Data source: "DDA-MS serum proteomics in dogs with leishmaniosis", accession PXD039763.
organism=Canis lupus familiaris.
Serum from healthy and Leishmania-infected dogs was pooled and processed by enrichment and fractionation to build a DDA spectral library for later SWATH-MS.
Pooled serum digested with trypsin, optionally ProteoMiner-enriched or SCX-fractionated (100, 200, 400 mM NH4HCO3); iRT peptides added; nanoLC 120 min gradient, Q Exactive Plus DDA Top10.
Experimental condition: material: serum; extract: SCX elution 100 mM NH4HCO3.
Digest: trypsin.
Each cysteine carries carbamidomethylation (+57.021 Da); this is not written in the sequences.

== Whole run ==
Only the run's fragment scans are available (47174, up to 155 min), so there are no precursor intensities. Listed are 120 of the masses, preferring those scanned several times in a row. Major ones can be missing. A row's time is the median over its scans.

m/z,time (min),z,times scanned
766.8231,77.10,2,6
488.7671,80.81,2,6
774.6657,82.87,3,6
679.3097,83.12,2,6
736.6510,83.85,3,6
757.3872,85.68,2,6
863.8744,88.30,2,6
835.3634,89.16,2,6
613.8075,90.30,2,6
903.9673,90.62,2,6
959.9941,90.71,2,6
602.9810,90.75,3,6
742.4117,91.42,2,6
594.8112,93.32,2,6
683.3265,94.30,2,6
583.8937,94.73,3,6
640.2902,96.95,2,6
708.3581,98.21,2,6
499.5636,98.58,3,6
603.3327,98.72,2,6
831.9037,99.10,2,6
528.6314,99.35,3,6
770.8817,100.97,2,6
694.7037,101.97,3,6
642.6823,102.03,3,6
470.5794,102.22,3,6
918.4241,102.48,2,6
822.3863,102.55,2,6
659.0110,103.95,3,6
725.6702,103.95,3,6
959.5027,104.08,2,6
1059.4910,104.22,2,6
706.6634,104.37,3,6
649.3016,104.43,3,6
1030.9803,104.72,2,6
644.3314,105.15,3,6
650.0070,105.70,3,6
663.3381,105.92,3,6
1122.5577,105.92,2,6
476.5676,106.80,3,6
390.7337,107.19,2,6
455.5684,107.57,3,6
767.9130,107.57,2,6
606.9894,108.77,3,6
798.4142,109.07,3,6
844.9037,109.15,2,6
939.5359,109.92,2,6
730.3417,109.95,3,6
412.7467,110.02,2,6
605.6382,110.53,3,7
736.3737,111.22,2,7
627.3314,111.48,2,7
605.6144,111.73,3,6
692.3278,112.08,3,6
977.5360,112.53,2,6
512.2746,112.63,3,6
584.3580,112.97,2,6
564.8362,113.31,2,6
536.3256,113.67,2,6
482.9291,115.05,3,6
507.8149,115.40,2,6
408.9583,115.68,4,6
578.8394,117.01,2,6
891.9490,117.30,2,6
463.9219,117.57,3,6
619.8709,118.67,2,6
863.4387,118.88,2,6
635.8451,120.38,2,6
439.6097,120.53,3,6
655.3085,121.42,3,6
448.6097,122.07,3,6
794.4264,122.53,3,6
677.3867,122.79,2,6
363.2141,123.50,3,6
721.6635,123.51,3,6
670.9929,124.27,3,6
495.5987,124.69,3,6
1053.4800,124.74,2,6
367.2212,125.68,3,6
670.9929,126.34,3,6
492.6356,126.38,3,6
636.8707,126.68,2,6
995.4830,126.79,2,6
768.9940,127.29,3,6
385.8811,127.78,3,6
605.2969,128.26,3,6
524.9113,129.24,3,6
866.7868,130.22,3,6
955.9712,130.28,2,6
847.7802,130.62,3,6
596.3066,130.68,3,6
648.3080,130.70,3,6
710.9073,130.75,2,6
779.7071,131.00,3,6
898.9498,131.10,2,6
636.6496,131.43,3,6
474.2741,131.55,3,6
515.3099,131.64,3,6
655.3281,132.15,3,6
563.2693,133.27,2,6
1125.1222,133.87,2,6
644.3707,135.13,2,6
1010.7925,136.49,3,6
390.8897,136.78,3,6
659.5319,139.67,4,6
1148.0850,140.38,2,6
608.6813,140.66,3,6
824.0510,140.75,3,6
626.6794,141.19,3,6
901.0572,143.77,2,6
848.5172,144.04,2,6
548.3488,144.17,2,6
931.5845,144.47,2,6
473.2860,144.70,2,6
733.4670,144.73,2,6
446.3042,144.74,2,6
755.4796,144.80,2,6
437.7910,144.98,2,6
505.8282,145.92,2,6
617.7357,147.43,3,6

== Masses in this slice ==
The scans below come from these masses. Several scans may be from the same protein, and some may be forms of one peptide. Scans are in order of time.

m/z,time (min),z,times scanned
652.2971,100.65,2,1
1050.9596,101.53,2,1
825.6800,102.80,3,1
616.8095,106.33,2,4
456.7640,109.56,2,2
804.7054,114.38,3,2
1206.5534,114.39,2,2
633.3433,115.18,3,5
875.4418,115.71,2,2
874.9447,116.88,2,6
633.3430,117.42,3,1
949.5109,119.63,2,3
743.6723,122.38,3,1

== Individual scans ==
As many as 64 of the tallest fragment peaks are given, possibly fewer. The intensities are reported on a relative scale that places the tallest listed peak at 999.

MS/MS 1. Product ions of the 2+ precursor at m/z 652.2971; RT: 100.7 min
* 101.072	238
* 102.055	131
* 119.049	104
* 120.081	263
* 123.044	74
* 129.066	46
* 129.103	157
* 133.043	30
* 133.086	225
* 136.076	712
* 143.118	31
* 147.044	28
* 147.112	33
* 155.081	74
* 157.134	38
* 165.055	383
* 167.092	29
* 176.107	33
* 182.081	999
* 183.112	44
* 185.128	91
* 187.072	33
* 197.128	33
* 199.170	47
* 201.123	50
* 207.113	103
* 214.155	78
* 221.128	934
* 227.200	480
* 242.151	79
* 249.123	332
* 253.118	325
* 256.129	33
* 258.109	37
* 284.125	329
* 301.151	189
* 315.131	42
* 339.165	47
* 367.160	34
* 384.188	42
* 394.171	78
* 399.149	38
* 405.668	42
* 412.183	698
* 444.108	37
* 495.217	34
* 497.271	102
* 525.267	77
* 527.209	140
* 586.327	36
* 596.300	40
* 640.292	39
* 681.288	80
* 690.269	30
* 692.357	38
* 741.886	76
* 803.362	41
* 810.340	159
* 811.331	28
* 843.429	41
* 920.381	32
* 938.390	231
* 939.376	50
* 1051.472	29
Peptide candidates:
1) TFYDPGEQIAY	secure
From: Beta-2-glycoprotein 1 (APOH, P33703)
Assigned peaks: Q immonium (101.072), E immonium (102.055), F immonium (120.081), Y immonium (136.076), int(PG) (155.081), int(IA-CO) (157.134), y1 (182.081), int(IA) (185.128), int(GE) (187.072), int(QI-CO) (214.155), a2 (221.128), int(QI) (242.151), b2 (249.123), y2 (253.118), int(EQ) (258.109), int(PGE) (284.125), int(GEQ) (315.131), a3 (384.188), int(DPGE) (399.149), b3 (412.183), int(PGEQI) (525.267), b4 (527.209), int(PGEQIA) (596.300), b6 (681.288), b8-H2O (920.381), b8 (938.390), b9 (1051.472)

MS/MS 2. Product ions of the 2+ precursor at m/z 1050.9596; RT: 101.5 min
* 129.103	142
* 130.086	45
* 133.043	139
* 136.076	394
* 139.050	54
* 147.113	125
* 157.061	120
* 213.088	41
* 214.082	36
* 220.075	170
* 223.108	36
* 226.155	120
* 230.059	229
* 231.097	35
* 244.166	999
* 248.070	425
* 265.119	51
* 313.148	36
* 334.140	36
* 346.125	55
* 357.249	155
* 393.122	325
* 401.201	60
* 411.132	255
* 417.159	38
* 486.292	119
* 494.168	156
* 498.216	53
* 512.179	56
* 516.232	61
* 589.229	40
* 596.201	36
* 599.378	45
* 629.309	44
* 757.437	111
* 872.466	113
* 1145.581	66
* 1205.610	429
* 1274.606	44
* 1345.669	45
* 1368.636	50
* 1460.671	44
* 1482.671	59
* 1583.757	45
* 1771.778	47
Peptide candidates:
1) CSYTEDAECIDGTIEIPK	secure
From: Beta-2-glycoprotein 1 (APOH, P33703)
Assigned peaks: y1-H2O (129.103), y1-NH3 (130.086), a1 (133.043), Y immonium (136.076), y1 (147.113), int(TE-H2O) (213.088), a2 (220.075), y2-H2O (226.155), b2-H2O (230.059), int(TE) (231.097), y2 (244.166), b2 (248.070), int(YT) (265.119), int(TED) (346.125), y3 (357.249), b3-H2O (393.122), int(GTIE) (401.201), b3 (411.132), int(TEDA) (417.159), y4 (486.292), b4-H2O (494.168), b4 (512.179), y5 (599.378), y11-NH3++ (629.309), y7 (757.437), y8 (872.466), y10 (1145.581), y11 (1274.606), y12 (1345.669), y13 (1460.671)

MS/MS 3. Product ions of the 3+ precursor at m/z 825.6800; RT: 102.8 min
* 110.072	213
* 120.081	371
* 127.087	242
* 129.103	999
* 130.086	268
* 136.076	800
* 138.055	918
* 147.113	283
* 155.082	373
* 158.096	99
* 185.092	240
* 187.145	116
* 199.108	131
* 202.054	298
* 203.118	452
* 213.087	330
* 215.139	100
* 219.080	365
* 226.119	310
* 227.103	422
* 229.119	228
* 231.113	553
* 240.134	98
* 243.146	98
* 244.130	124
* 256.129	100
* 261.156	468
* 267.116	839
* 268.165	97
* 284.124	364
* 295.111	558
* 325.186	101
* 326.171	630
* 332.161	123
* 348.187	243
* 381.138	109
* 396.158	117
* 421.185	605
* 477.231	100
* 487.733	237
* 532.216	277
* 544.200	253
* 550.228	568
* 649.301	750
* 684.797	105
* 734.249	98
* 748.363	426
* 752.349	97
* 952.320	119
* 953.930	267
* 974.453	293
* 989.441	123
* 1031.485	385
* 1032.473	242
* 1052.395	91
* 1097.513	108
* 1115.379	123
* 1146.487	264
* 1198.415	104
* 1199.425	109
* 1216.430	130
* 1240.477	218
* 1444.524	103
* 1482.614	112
Peptide candidates:
1) AM[Oxidation]YGCHDTYTLDGPEVVECNK	secure
From: Beta-2-glycoprotein 1 (APOH, P33703)
Assigned peaks: H immonium (110.072), y1-H2O (129.103), y1-NH3 (130.086), Y immonium (136.076), y1 (147.113), b2-CH4SO (155.082), b2 (219.080), y2-H2O (243.146), y2-NH3 (244.130), y2 (261.156), int(GPE) (284.124), int(PEV) (326.171), y3 (421.185), y8++ (487.733), y4-H2O (532.216), y4 (550.228), y5 (649.301), y6 (748.363), b8 (952.320), y8 (974.453), y9 (1031.485), b9 (1115.379), b10-H2O (1198.415), b10-H2O isotope (1199.425), b10 (1216.430), b12 (1444.524)

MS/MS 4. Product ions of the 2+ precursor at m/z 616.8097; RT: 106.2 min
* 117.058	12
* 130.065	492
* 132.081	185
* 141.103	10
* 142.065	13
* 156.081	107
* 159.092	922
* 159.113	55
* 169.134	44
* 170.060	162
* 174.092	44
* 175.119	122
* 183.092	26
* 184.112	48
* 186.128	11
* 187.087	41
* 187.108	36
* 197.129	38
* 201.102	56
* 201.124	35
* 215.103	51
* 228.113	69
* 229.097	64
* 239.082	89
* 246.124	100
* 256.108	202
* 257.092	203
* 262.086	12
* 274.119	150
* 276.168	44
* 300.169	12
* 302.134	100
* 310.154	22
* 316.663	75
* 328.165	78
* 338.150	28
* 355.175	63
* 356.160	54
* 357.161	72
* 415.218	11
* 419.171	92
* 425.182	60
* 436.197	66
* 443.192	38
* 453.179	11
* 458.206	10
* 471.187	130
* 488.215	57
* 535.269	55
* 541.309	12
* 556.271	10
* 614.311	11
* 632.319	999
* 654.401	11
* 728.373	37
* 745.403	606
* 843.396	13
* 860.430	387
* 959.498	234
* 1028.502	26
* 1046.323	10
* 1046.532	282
Peptide candidates:
1) WSVDLPVCTR	secure
From: Beta-2-glycoprotein 1 (APOH, P33703)
Assigned peaks: W immonium (159.092), int(SV-CO) (159.113), int(PV-CO) (169.134), y1 (175.119), int(SV) (187.108), int(PV) (197.129), int(VD) (215.103), a2 (246.124), b2-H2O (256.108), int(CT) (262.086), b2 (274.119), y2 (276.168), int(SVD) (302.134), y5++ (316.663), b3-H2O (355.175), int(PVC) (357.161), int(SVDL) (415.218), y3-NH3 (419.171), y3 (436.197), int(PVCT) (458.206), b4 (488.215), y4 (535.269), y5-H2O (614.311), y5 (632.319), y6-NH3 (728.373), y6 (745.403), y7-NH3 (843.396), y7 (860.430), y8 (959.498), y9 (1046.532)

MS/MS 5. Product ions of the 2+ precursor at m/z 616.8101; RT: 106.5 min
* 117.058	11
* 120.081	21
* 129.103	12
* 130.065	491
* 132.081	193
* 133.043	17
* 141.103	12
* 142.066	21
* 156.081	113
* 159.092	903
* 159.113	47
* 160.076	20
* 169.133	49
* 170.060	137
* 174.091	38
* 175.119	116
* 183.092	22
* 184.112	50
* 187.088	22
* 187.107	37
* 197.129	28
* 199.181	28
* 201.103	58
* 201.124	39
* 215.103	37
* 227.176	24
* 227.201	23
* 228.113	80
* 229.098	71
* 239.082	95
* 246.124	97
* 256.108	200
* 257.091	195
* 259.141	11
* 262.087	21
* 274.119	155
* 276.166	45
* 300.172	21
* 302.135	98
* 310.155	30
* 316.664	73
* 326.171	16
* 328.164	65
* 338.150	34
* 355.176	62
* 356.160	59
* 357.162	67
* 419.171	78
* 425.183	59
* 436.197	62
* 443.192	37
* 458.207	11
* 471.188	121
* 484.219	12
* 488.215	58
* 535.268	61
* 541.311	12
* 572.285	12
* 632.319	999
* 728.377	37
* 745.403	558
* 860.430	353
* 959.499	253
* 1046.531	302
The same precursor as scan 4 and at about the same time. Recurring here: that scan's y3, y4, y5, y5++, y6, y7, y8 and y9.
Peptide candidates:
1) WSVDLPVCTR	secure
From: Beta-2-glycoprotein 1 (APOH, P33703)
Assigned peaks: C(cam) immonium (133.043), W immonium (159.092), int(SV-CO) (159.113), int(PV-CO) (169.133), y1 (175.119), int(SV) (187.107), int(PV) (197.129), int(VD) (215.103), a2 (246.124), b2-H2O (256.108), y2-NH3 (259.141), int(CT) (262.087), b2 (274.119), y2 (276.166), int(SVD) (302.135), y5++ (316.664), int(DLP) (326.171), b3-H2O (355.176), int(PVC) (357.162), y3-NH3 (419.171), y3 (436.197), int(PVCT) (458.207), b4 (488.215), y4 (535.268), y5 (632.319), y6-NH3 (728.377), y6 (745.403), y7 (860.430), y8 (959.499), y9 (1046.531)

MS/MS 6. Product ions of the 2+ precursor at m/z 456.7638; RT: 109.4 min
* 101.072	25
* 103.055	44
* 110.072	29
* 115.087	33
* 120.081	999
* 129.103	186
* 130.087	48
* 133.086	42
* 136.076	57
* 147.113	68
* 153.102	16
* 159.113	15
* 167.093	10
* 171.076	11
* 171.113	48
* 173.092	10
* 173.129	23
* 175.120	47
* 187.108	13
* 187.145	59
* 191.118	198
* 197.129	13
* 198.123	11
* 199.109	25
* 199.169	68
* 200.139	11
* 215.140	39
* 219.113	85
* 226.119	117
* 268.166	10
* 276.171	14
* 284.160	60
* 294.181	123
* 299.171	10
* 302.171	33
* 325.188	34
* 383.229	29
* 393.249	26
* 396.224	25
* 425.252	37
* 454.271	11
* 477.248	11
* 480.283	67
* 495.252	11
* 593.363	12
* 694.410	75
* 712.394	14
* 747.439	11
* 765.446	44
Peptide candidates:
1) FATLSVFK	secure
From: Beta-2-glycoprotein 1 (APOH, P33703)
Assigned peaks: F immonium (120.081), y1-H2O (129.103), y1-NH3 (130.087), y1 (147.113), int(SV-CO) (159.113), int(AT) (173.092), int(SV) (187.108), int(TL-CO) (187.145), a2 (191.118), int(TL-H2O) (197.129), int(TL) (215.140), b2 (219.113), y2-H2O (276.171), int(TLS-H2O) (284.160), y2 (294.181), int(TLS) (302.171), y7++ (383.229), y3 (393.249), y4 (480.283), y5 (593.363), y6 (694.410), y7-H2O (747.439), y7 (765.446)

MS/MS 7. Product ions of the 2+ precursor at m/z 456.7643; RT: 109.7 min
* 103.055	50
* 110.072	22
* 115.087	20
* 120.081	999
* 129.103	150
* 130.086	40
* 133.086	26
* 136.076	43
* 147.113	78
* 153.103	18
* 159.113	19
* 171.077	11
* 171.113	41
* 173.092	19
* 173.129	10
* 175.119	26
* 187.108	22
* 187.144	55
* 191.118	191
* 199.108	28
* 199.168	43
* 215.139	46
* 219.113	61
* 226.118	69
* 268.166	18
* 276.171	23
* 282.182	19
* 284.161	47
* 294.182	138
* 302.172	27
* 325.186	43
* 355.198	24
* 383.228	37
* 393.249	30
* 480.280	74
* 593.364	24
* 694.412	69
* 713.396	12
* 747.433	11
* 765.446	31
The same precursor as scan 6 and at about the same time. The peaks in common include that scan's y1, y2, y3, y4, y5, y6, y7 and y7++.
Peptide candidates:
1) FATLSVFK	secure
From: Beta-2-glycoprotein 1 (APOH, P33703)
Assigned peaks: F immonium (120.081), y1-H2O (129.103), y1-NH3 (130.086), y1 (147.113), int(SV-CO) (159.113), int(AT) (173.092), int(SV) (187.108), int(TL-CO) (187.144), a2 (191.118), int(TL) (215.139), b2 (219.113), y2-H2O (276.171), int(TLS-H2O) (284.161), y2 (294.182), int(TLS) (302.172), y7++ (383.228), y3 (393.249), y4 (480.280), y5 (593.364), y6 (694.412), y7-H2O (747.433), y7 (765.446)

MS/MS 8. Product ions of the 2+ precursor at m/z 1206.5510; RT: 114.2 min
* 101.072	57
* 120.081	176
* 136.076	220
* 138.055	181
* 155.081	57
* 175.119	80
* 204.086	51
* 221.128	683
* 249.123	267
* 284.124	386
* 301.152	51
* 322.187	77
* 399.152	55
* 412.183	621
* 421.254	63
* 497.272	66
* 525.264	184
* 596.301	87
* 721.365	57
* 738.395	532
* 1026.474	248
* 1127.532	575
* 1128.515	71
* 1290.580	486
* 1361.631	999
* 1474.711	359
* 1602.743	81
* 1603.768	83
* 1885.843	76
Relative to scan 1, this peptide measures about 1108.51 Da heavier. The peaks in common include that scan's b2 and b3. Moved by the same mass: scan 1's y1 to 1290.580 (y10 here), y2 to 1361.631 (y11 here).
Peptide candidates:
1) TFYDPGEQIAYTCQPGYVFR	secure
From: Beta-2-glycoprotein 1 (APOH, P33703)
Assigned peaks: Q immonium (101.072), F immonium (120.081), Y immonium (136.076), int(PG) (155.081), y1 (175.119), a2 (221.128), b2 (249.123), int(PGE) (284.124), y2 (322.187), int(DPGE) (399.152), b3 (412.183), y3 (421.254), int(PGEQI) (525.264), int(PGEQIA) (596.301), y6-NH3 (721.365), y6 (738.395), y8 (1026.474), y9 (1127.532), y10 (1290.580), y11 (1361.631), y12 (1474.711), y13 (1602.743)

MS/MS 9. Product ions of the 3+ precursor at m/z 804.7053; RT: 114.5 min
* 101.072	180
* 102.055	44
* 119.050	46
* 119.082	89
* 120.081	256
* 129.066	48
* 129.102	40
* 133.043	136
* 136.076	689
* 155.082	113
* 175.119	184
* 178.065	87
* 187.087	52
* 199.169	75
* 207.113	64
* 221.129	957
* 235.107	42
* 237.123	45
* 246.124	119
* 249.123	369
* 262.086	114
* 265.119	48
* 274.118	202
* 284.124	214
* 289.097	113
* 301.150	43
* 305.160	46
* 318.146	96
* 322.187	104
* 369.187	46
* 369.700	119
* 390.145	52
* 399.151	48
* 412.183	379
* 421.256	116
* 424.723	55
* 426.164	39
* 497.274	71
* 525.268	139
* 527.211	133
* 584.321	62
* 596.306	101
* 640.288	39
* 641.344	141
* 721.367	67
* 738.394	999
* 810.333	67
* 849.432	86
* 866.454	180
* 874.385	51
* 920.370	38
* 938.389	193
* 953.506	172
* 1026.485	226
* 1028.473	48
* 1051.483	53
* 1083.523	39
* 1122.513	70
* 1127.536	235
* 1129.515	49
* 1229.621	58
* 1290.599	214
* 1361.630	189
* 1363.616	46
Same neutral mass as scan 8, at another charge and at about the same time. Recurring here: that scan's y1, y2, y3, y6, y8, y9, y10 and y11.
Peptide candidates:
1) TFYDPGEQIAYTCQPGYVFR	secure
From: Beta-2-glycoprotein 1 (APOH, P33703)
Assigned peaks: Q immonium (101.072), E immonium (102.055), F immonium (120.081), C(cam) immonium (133.043), Y immonium (136.076), int(PG) (155.082), y1 (175.119), int(AY-CO) (207.113), a2 (221.129), int(AY) (235.107), int(YT-CO) (237.123), b2 (249.123), int(TC) (262.086), int(YT) (265.119), int(PGE) (284.124), int(CQ) (289.097), y2-NH3 (305.160), int(PGY) (318.146), y2 (322.187), y6++ (369.700), int(TCQ) (390.145), int(DPGE) (399.151), b3 (412.183), y3 (421.256), int(FYD) (426.164), int(PGEQI) (525.268), b4 (527.211), y4 (584.321), int(PGEQIA) (596.306), y5 (641.344), y6-NH3 (721.367), y6 (738.394), b7 (810.333), y7-NH3 (849.432), y7 (866.454), b8-H2O (920.370), b8 (938.389), y8 (1026.485), b9 (1051.483), b10 (1122.513), y9 (1127.536), y10 (1290.599), y11 (1361.630)

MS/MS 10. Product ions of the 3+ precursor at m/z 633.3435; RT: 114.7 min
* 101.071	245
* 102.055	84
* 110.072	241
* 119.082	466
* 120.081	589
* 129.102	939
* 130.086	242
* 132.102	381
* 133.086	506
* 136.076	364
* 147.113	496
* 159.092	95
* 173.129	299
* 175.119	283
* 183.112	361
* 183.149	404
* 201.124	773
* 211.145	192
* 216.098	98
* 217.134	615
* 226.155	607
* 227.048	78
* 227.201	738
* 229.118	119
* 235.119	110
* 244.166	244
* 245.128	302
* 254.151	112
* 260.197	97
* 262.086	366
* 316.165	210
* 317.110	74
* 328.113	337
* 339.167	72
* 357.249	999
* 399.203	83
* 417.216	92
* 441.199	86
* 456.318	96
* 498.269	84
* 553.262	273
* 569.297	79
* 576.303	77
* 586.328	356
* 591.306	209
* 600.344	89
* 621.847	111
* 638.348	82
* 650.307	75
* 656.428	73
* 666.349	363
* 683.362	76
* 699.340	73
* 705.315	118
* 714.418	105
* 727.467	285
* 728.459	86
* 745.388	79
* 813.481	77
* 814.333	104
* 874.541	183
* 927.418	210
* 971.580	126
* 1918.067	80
Peptide candidates:
1) TCPKPDDIPFATVVPLK	secure
From: Beta-2-glycoprotein 1 (APOH, P33703)
Assigned peaks: F immonium (120.081), y1-H2O (129.102), y1-NH3 (130.086), y1 (147.113), b4-H2O++ (235.119), y2 (260.197), b2 (262.086), int(PFA) (316.165), int(PDD) (328.113), y3 (357.249), int(PDDI) (441.199), y4 (456.318), int(PKPDD) (553.262), y11++ (600.344), y6 (656.428), int(PKPDDI) (666.349), y7 (727.467), b7 (814.333), y8 (874.541), b8 (927.418), y9 (971.580)

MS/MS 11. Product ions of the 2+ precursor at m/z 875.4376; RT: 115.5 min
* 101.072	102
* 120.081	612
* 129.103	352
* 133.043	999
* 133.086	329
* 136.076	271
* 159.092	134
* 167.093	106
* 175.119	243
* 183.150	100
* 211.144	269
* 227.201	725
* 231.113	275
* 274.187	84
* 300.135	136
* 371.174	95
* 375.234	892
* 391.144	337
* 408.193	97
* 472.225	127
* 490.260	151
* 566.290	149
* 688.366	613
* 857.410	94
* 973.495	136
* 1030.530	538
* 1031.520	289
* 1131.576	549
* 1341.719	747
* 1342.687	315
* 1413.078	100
Peptide candidates:
1) FTCPLTGVWPTN[Deamidated]TVR	secure
From: Beta-2-glycoprotein 1 (APOH, P33703)
Assigned peaks: F immonium (120.081), C(cam) immonium (133.043), W immonium (159.092), y1 (175.119), int(PL-CO) (183.150), int(PL) (211.144), b2-H2O (231.113), y2 (274.187), int(CPL) (371.174), y3 (375.234), b3-H2O (391.144), int(TCPL) (472.225), y4 (490.260), y10++ (566.290), y6 (688.366), y7-NH3 (857.410), y8 (973.495), y9 (1030.530), y10 (1131.576), y12 (1341.719)

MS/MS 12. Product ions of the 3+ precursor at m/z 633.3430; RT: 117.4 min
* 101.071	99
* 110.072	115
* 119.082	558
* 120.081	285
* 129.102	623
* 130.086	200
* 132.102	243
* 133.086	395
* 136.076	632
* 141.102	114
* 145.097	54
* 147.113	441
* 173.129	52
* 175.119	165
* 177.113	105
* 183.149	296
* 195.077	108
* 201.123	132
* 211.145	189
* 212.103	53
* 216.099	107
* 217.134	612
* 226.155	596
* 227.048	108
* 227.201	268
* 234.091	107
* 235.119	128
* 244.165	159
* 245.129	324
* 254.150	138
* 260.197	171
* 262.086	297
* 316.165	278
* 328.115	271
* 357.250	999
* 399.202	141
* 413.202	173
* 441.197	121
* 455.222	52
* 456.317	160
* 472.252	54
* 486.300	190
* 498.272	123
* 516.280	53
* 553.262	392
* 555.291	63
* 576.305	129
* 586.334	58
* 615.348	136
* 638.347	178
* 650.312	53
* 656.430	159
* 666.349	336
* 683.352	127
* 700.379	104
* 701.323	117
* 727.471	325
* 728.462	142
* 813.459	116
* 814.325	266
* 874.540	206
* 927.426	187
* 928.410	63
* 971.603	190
Same precursor as scan 10, but 3 min later. Recurring here: that scan's b8, y1, y2, y3, y4, y6, y7 and y8.
Peptide candidates:
1) TCPKPDDIPFATVVPLK	secure
From: Beta-2-glycoprotein 1 (APOH, P33703)
Assigned peaks: F immonium (120.081), y1-H2O (129.102), y1-NH3 (130.086), y1 (147.113), a2 (234.091), y2 (260.197), b2 (262.086), int(PFA) (316.165), int(PDD) (328.115), y3 (357.250), int(PDDI) (441.197), y4 (456.317), y9++ (486.300), int(PFATV) (516.280), int(PKPDD) (553.262), int(PFATVV) (615.348), y6 (656.430), int(PKPDDI) (666.349), y7 (727.471), y8 (874.540), b8 (927.426)

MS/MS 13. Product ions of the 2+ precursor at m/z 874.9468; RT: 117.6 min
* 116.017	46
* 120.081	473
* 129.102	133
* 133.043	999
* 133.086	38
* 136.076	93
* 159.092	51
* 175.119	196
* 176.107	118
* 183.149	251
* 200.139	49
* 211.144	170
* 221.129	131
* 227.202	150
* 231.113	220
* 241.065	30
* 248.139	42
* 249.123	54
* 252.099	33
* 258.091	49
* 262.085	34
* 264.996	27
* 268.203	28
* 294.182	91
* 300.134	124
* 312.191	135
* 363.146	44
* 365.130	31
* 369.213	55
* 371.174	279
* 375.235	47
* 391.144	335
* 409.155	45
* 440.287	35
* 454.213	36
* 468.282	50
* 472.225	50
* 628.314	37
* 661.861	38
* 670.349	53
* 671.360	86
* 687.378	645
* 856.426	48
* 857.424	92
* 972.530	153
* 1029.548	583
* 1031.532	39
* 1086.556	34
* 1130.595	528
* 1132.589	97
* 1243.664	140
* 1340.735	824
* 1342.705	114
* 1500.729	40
Against scan 11, this peptide measures about 0.98 Da lighter. Shared peaks include scan 11's y1 and y3. Moved by the same mass: that scan's y6 to 687.378, y8 to 972.530, y9 to 1029.548, y10 to 1130.595, y12 to 1340.735.
Peptide candidates:
1) FTCPLTGVWPTNTVR	secure
From: Beta-2-glycoprotein 1 (APOH, P33703)
Assigned peaks: F immonium (120.081), C(cam) immonium (133.043), W immonium (159.092), y1 (175.119), int(PL-CO) (183.149), int(PL) (211.144), a2 (221.129), b2-H2O (231.113), b2 (249.123), int(CP) (258.091), int(TC) (262.085), int(PLT-H2O) (294.182), int(PLT) (312.191), int(PLTG) (369.213), int(CPL) (371.174), y3 (375.235), b3-H2O (391.144), b3 (409.155), int(PLTGV) (468.282), int(TCPL) (472.225), y12-H2O++ (661.861), y6-NH3 (670.349), y6 (687.378), y7-NH3 (856.426), y8 (972.530), y9 (1029.548), y10 (1130.595), y12 (1340.735)

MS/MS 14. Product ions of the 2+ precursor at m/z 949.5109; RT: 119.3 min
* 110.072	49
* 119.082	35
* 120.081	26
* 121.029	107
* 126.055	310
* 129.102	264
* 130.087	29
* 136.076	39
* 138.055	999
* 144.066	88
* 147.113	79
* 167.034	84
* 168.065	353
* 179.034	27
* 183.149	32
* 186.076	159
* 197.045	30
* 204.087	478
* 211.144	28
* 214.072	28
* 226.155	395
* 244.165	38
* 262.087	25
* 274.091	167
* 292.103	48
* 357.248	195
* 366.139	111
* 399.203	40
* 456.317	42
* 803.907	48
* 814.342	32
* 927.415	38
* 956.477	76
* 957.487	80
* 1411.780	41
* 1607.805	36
Same neutral mass as scan 12, in a different charge state, but 2 min later. The peaks in common include scan 12's b2, b8, y1, y3 and y4.
Peptide candidates:
1) TCPKPDDIPFATVVPLK	probable
From: Beta-2-glycoprotein 1 (APOH, P33703)
Assigned peaks: F immonium (120.081), y1-H2O (129.102), y1-NH3 (130.087), y1 (147.113), b2 (262.087), y3 (357.248), y4 (456.317), b7 (814.342), b8 (927.415), y13 (1411.780)

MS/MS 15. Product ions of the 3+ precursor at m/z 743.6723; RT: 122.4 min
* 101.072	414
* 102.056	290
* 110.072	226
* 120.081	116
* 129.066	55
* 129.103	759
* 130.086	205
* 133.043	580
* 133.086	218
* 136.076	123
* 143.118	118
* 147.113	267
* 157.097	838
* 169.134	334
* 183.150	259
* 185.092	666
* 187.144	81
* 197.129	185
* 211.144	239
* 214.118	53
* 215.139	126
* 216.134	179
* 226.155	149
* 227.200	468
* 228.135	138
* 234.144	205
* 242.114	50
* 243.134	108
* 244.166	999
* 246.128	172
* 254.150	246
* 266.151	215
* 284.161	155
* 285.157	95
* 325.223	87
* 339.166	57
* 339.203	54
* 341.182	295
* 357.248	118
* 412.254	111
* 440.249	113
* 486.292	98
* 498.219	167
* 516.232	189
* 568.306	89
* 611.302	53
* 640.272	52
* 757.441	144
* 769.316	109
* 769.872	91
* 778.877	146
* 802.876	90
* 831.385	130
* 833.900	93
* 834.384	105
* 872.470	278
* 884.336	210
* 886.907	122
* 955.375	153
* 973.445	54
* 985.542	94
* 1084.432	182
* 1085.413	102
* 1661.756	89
Compared with scan 2, this peptide measures about 128.09 Da heavier. Recurring here: scan 2's y1, y2, y3, y4, y7 and y8. Shifted by that mass: scan 2's b4 to 640.272 (b5 here).
Peptide candidates:
1) KCSYTEDAECIDGTIEIPK	secure
From: Beta-2-glycoprotein 1 (APOH, P33703)
Assigned peaks: E immonium (102.056), y1-H2O (129.103), y1-NH3 (130.086), C(cam) immonium (133.043), Y immonium (136.076), y1 (147.113), y2-H2O (226.155), y2 (244.166), y3 (357.248), y4 (486.292), b5 (640.272), y7 (757.441), b6 (769.316), y8 (872.470), b7 (884.336), b8 (955.375), y9 (985.542), b9 (1084.432)

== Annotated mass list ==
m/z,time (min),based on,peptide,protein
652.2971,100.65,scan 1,TFYDPGEQIAY,APOH
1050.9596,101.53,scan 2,CSYTEDAECIDGTIEIPK,APOH
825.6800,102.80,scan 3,AM[Oxidation]YGCHDTYTLDGPEVVECNK,APOH
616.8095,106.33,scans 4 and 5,WSVDLPVCTR,APOH
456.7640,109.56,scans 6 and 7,FATLSVFK,APOH
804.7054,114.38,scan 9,TFYDPGEQIAYTCQPGYVFR,APOH
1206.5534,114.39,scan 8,TFYDPGEQIAYTCQPGYVFR,APOH
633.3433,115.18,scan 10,TCPKPDDIPFATVVPLK,APOH
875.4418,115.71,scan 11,FTCPLTGVWPTN[Deamidated]TVR,APOH
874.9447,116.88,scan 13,FTCPLTGVWPTNTVR,APOH
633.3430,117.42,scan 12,TCPKPDDIPFATVVPLK,APOH
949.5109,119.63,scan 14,TCPKPDDIPFATVVPLK,APOH
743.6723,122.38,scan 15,KCSYTEDAECIDGTIEIPK,APOH

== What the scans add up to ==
- Scans 1, 2, 3, 4, 5, 6, 7, 8, 9, 10, 11, 12, 13, 14 and 15: 9 peptides of Beta-2-glycoprotein 1 (APOH, P33703). These scans cover residues 22-58, 64-78, 130-139, 150-157, 230-250 and 306-324 of its 345 residues.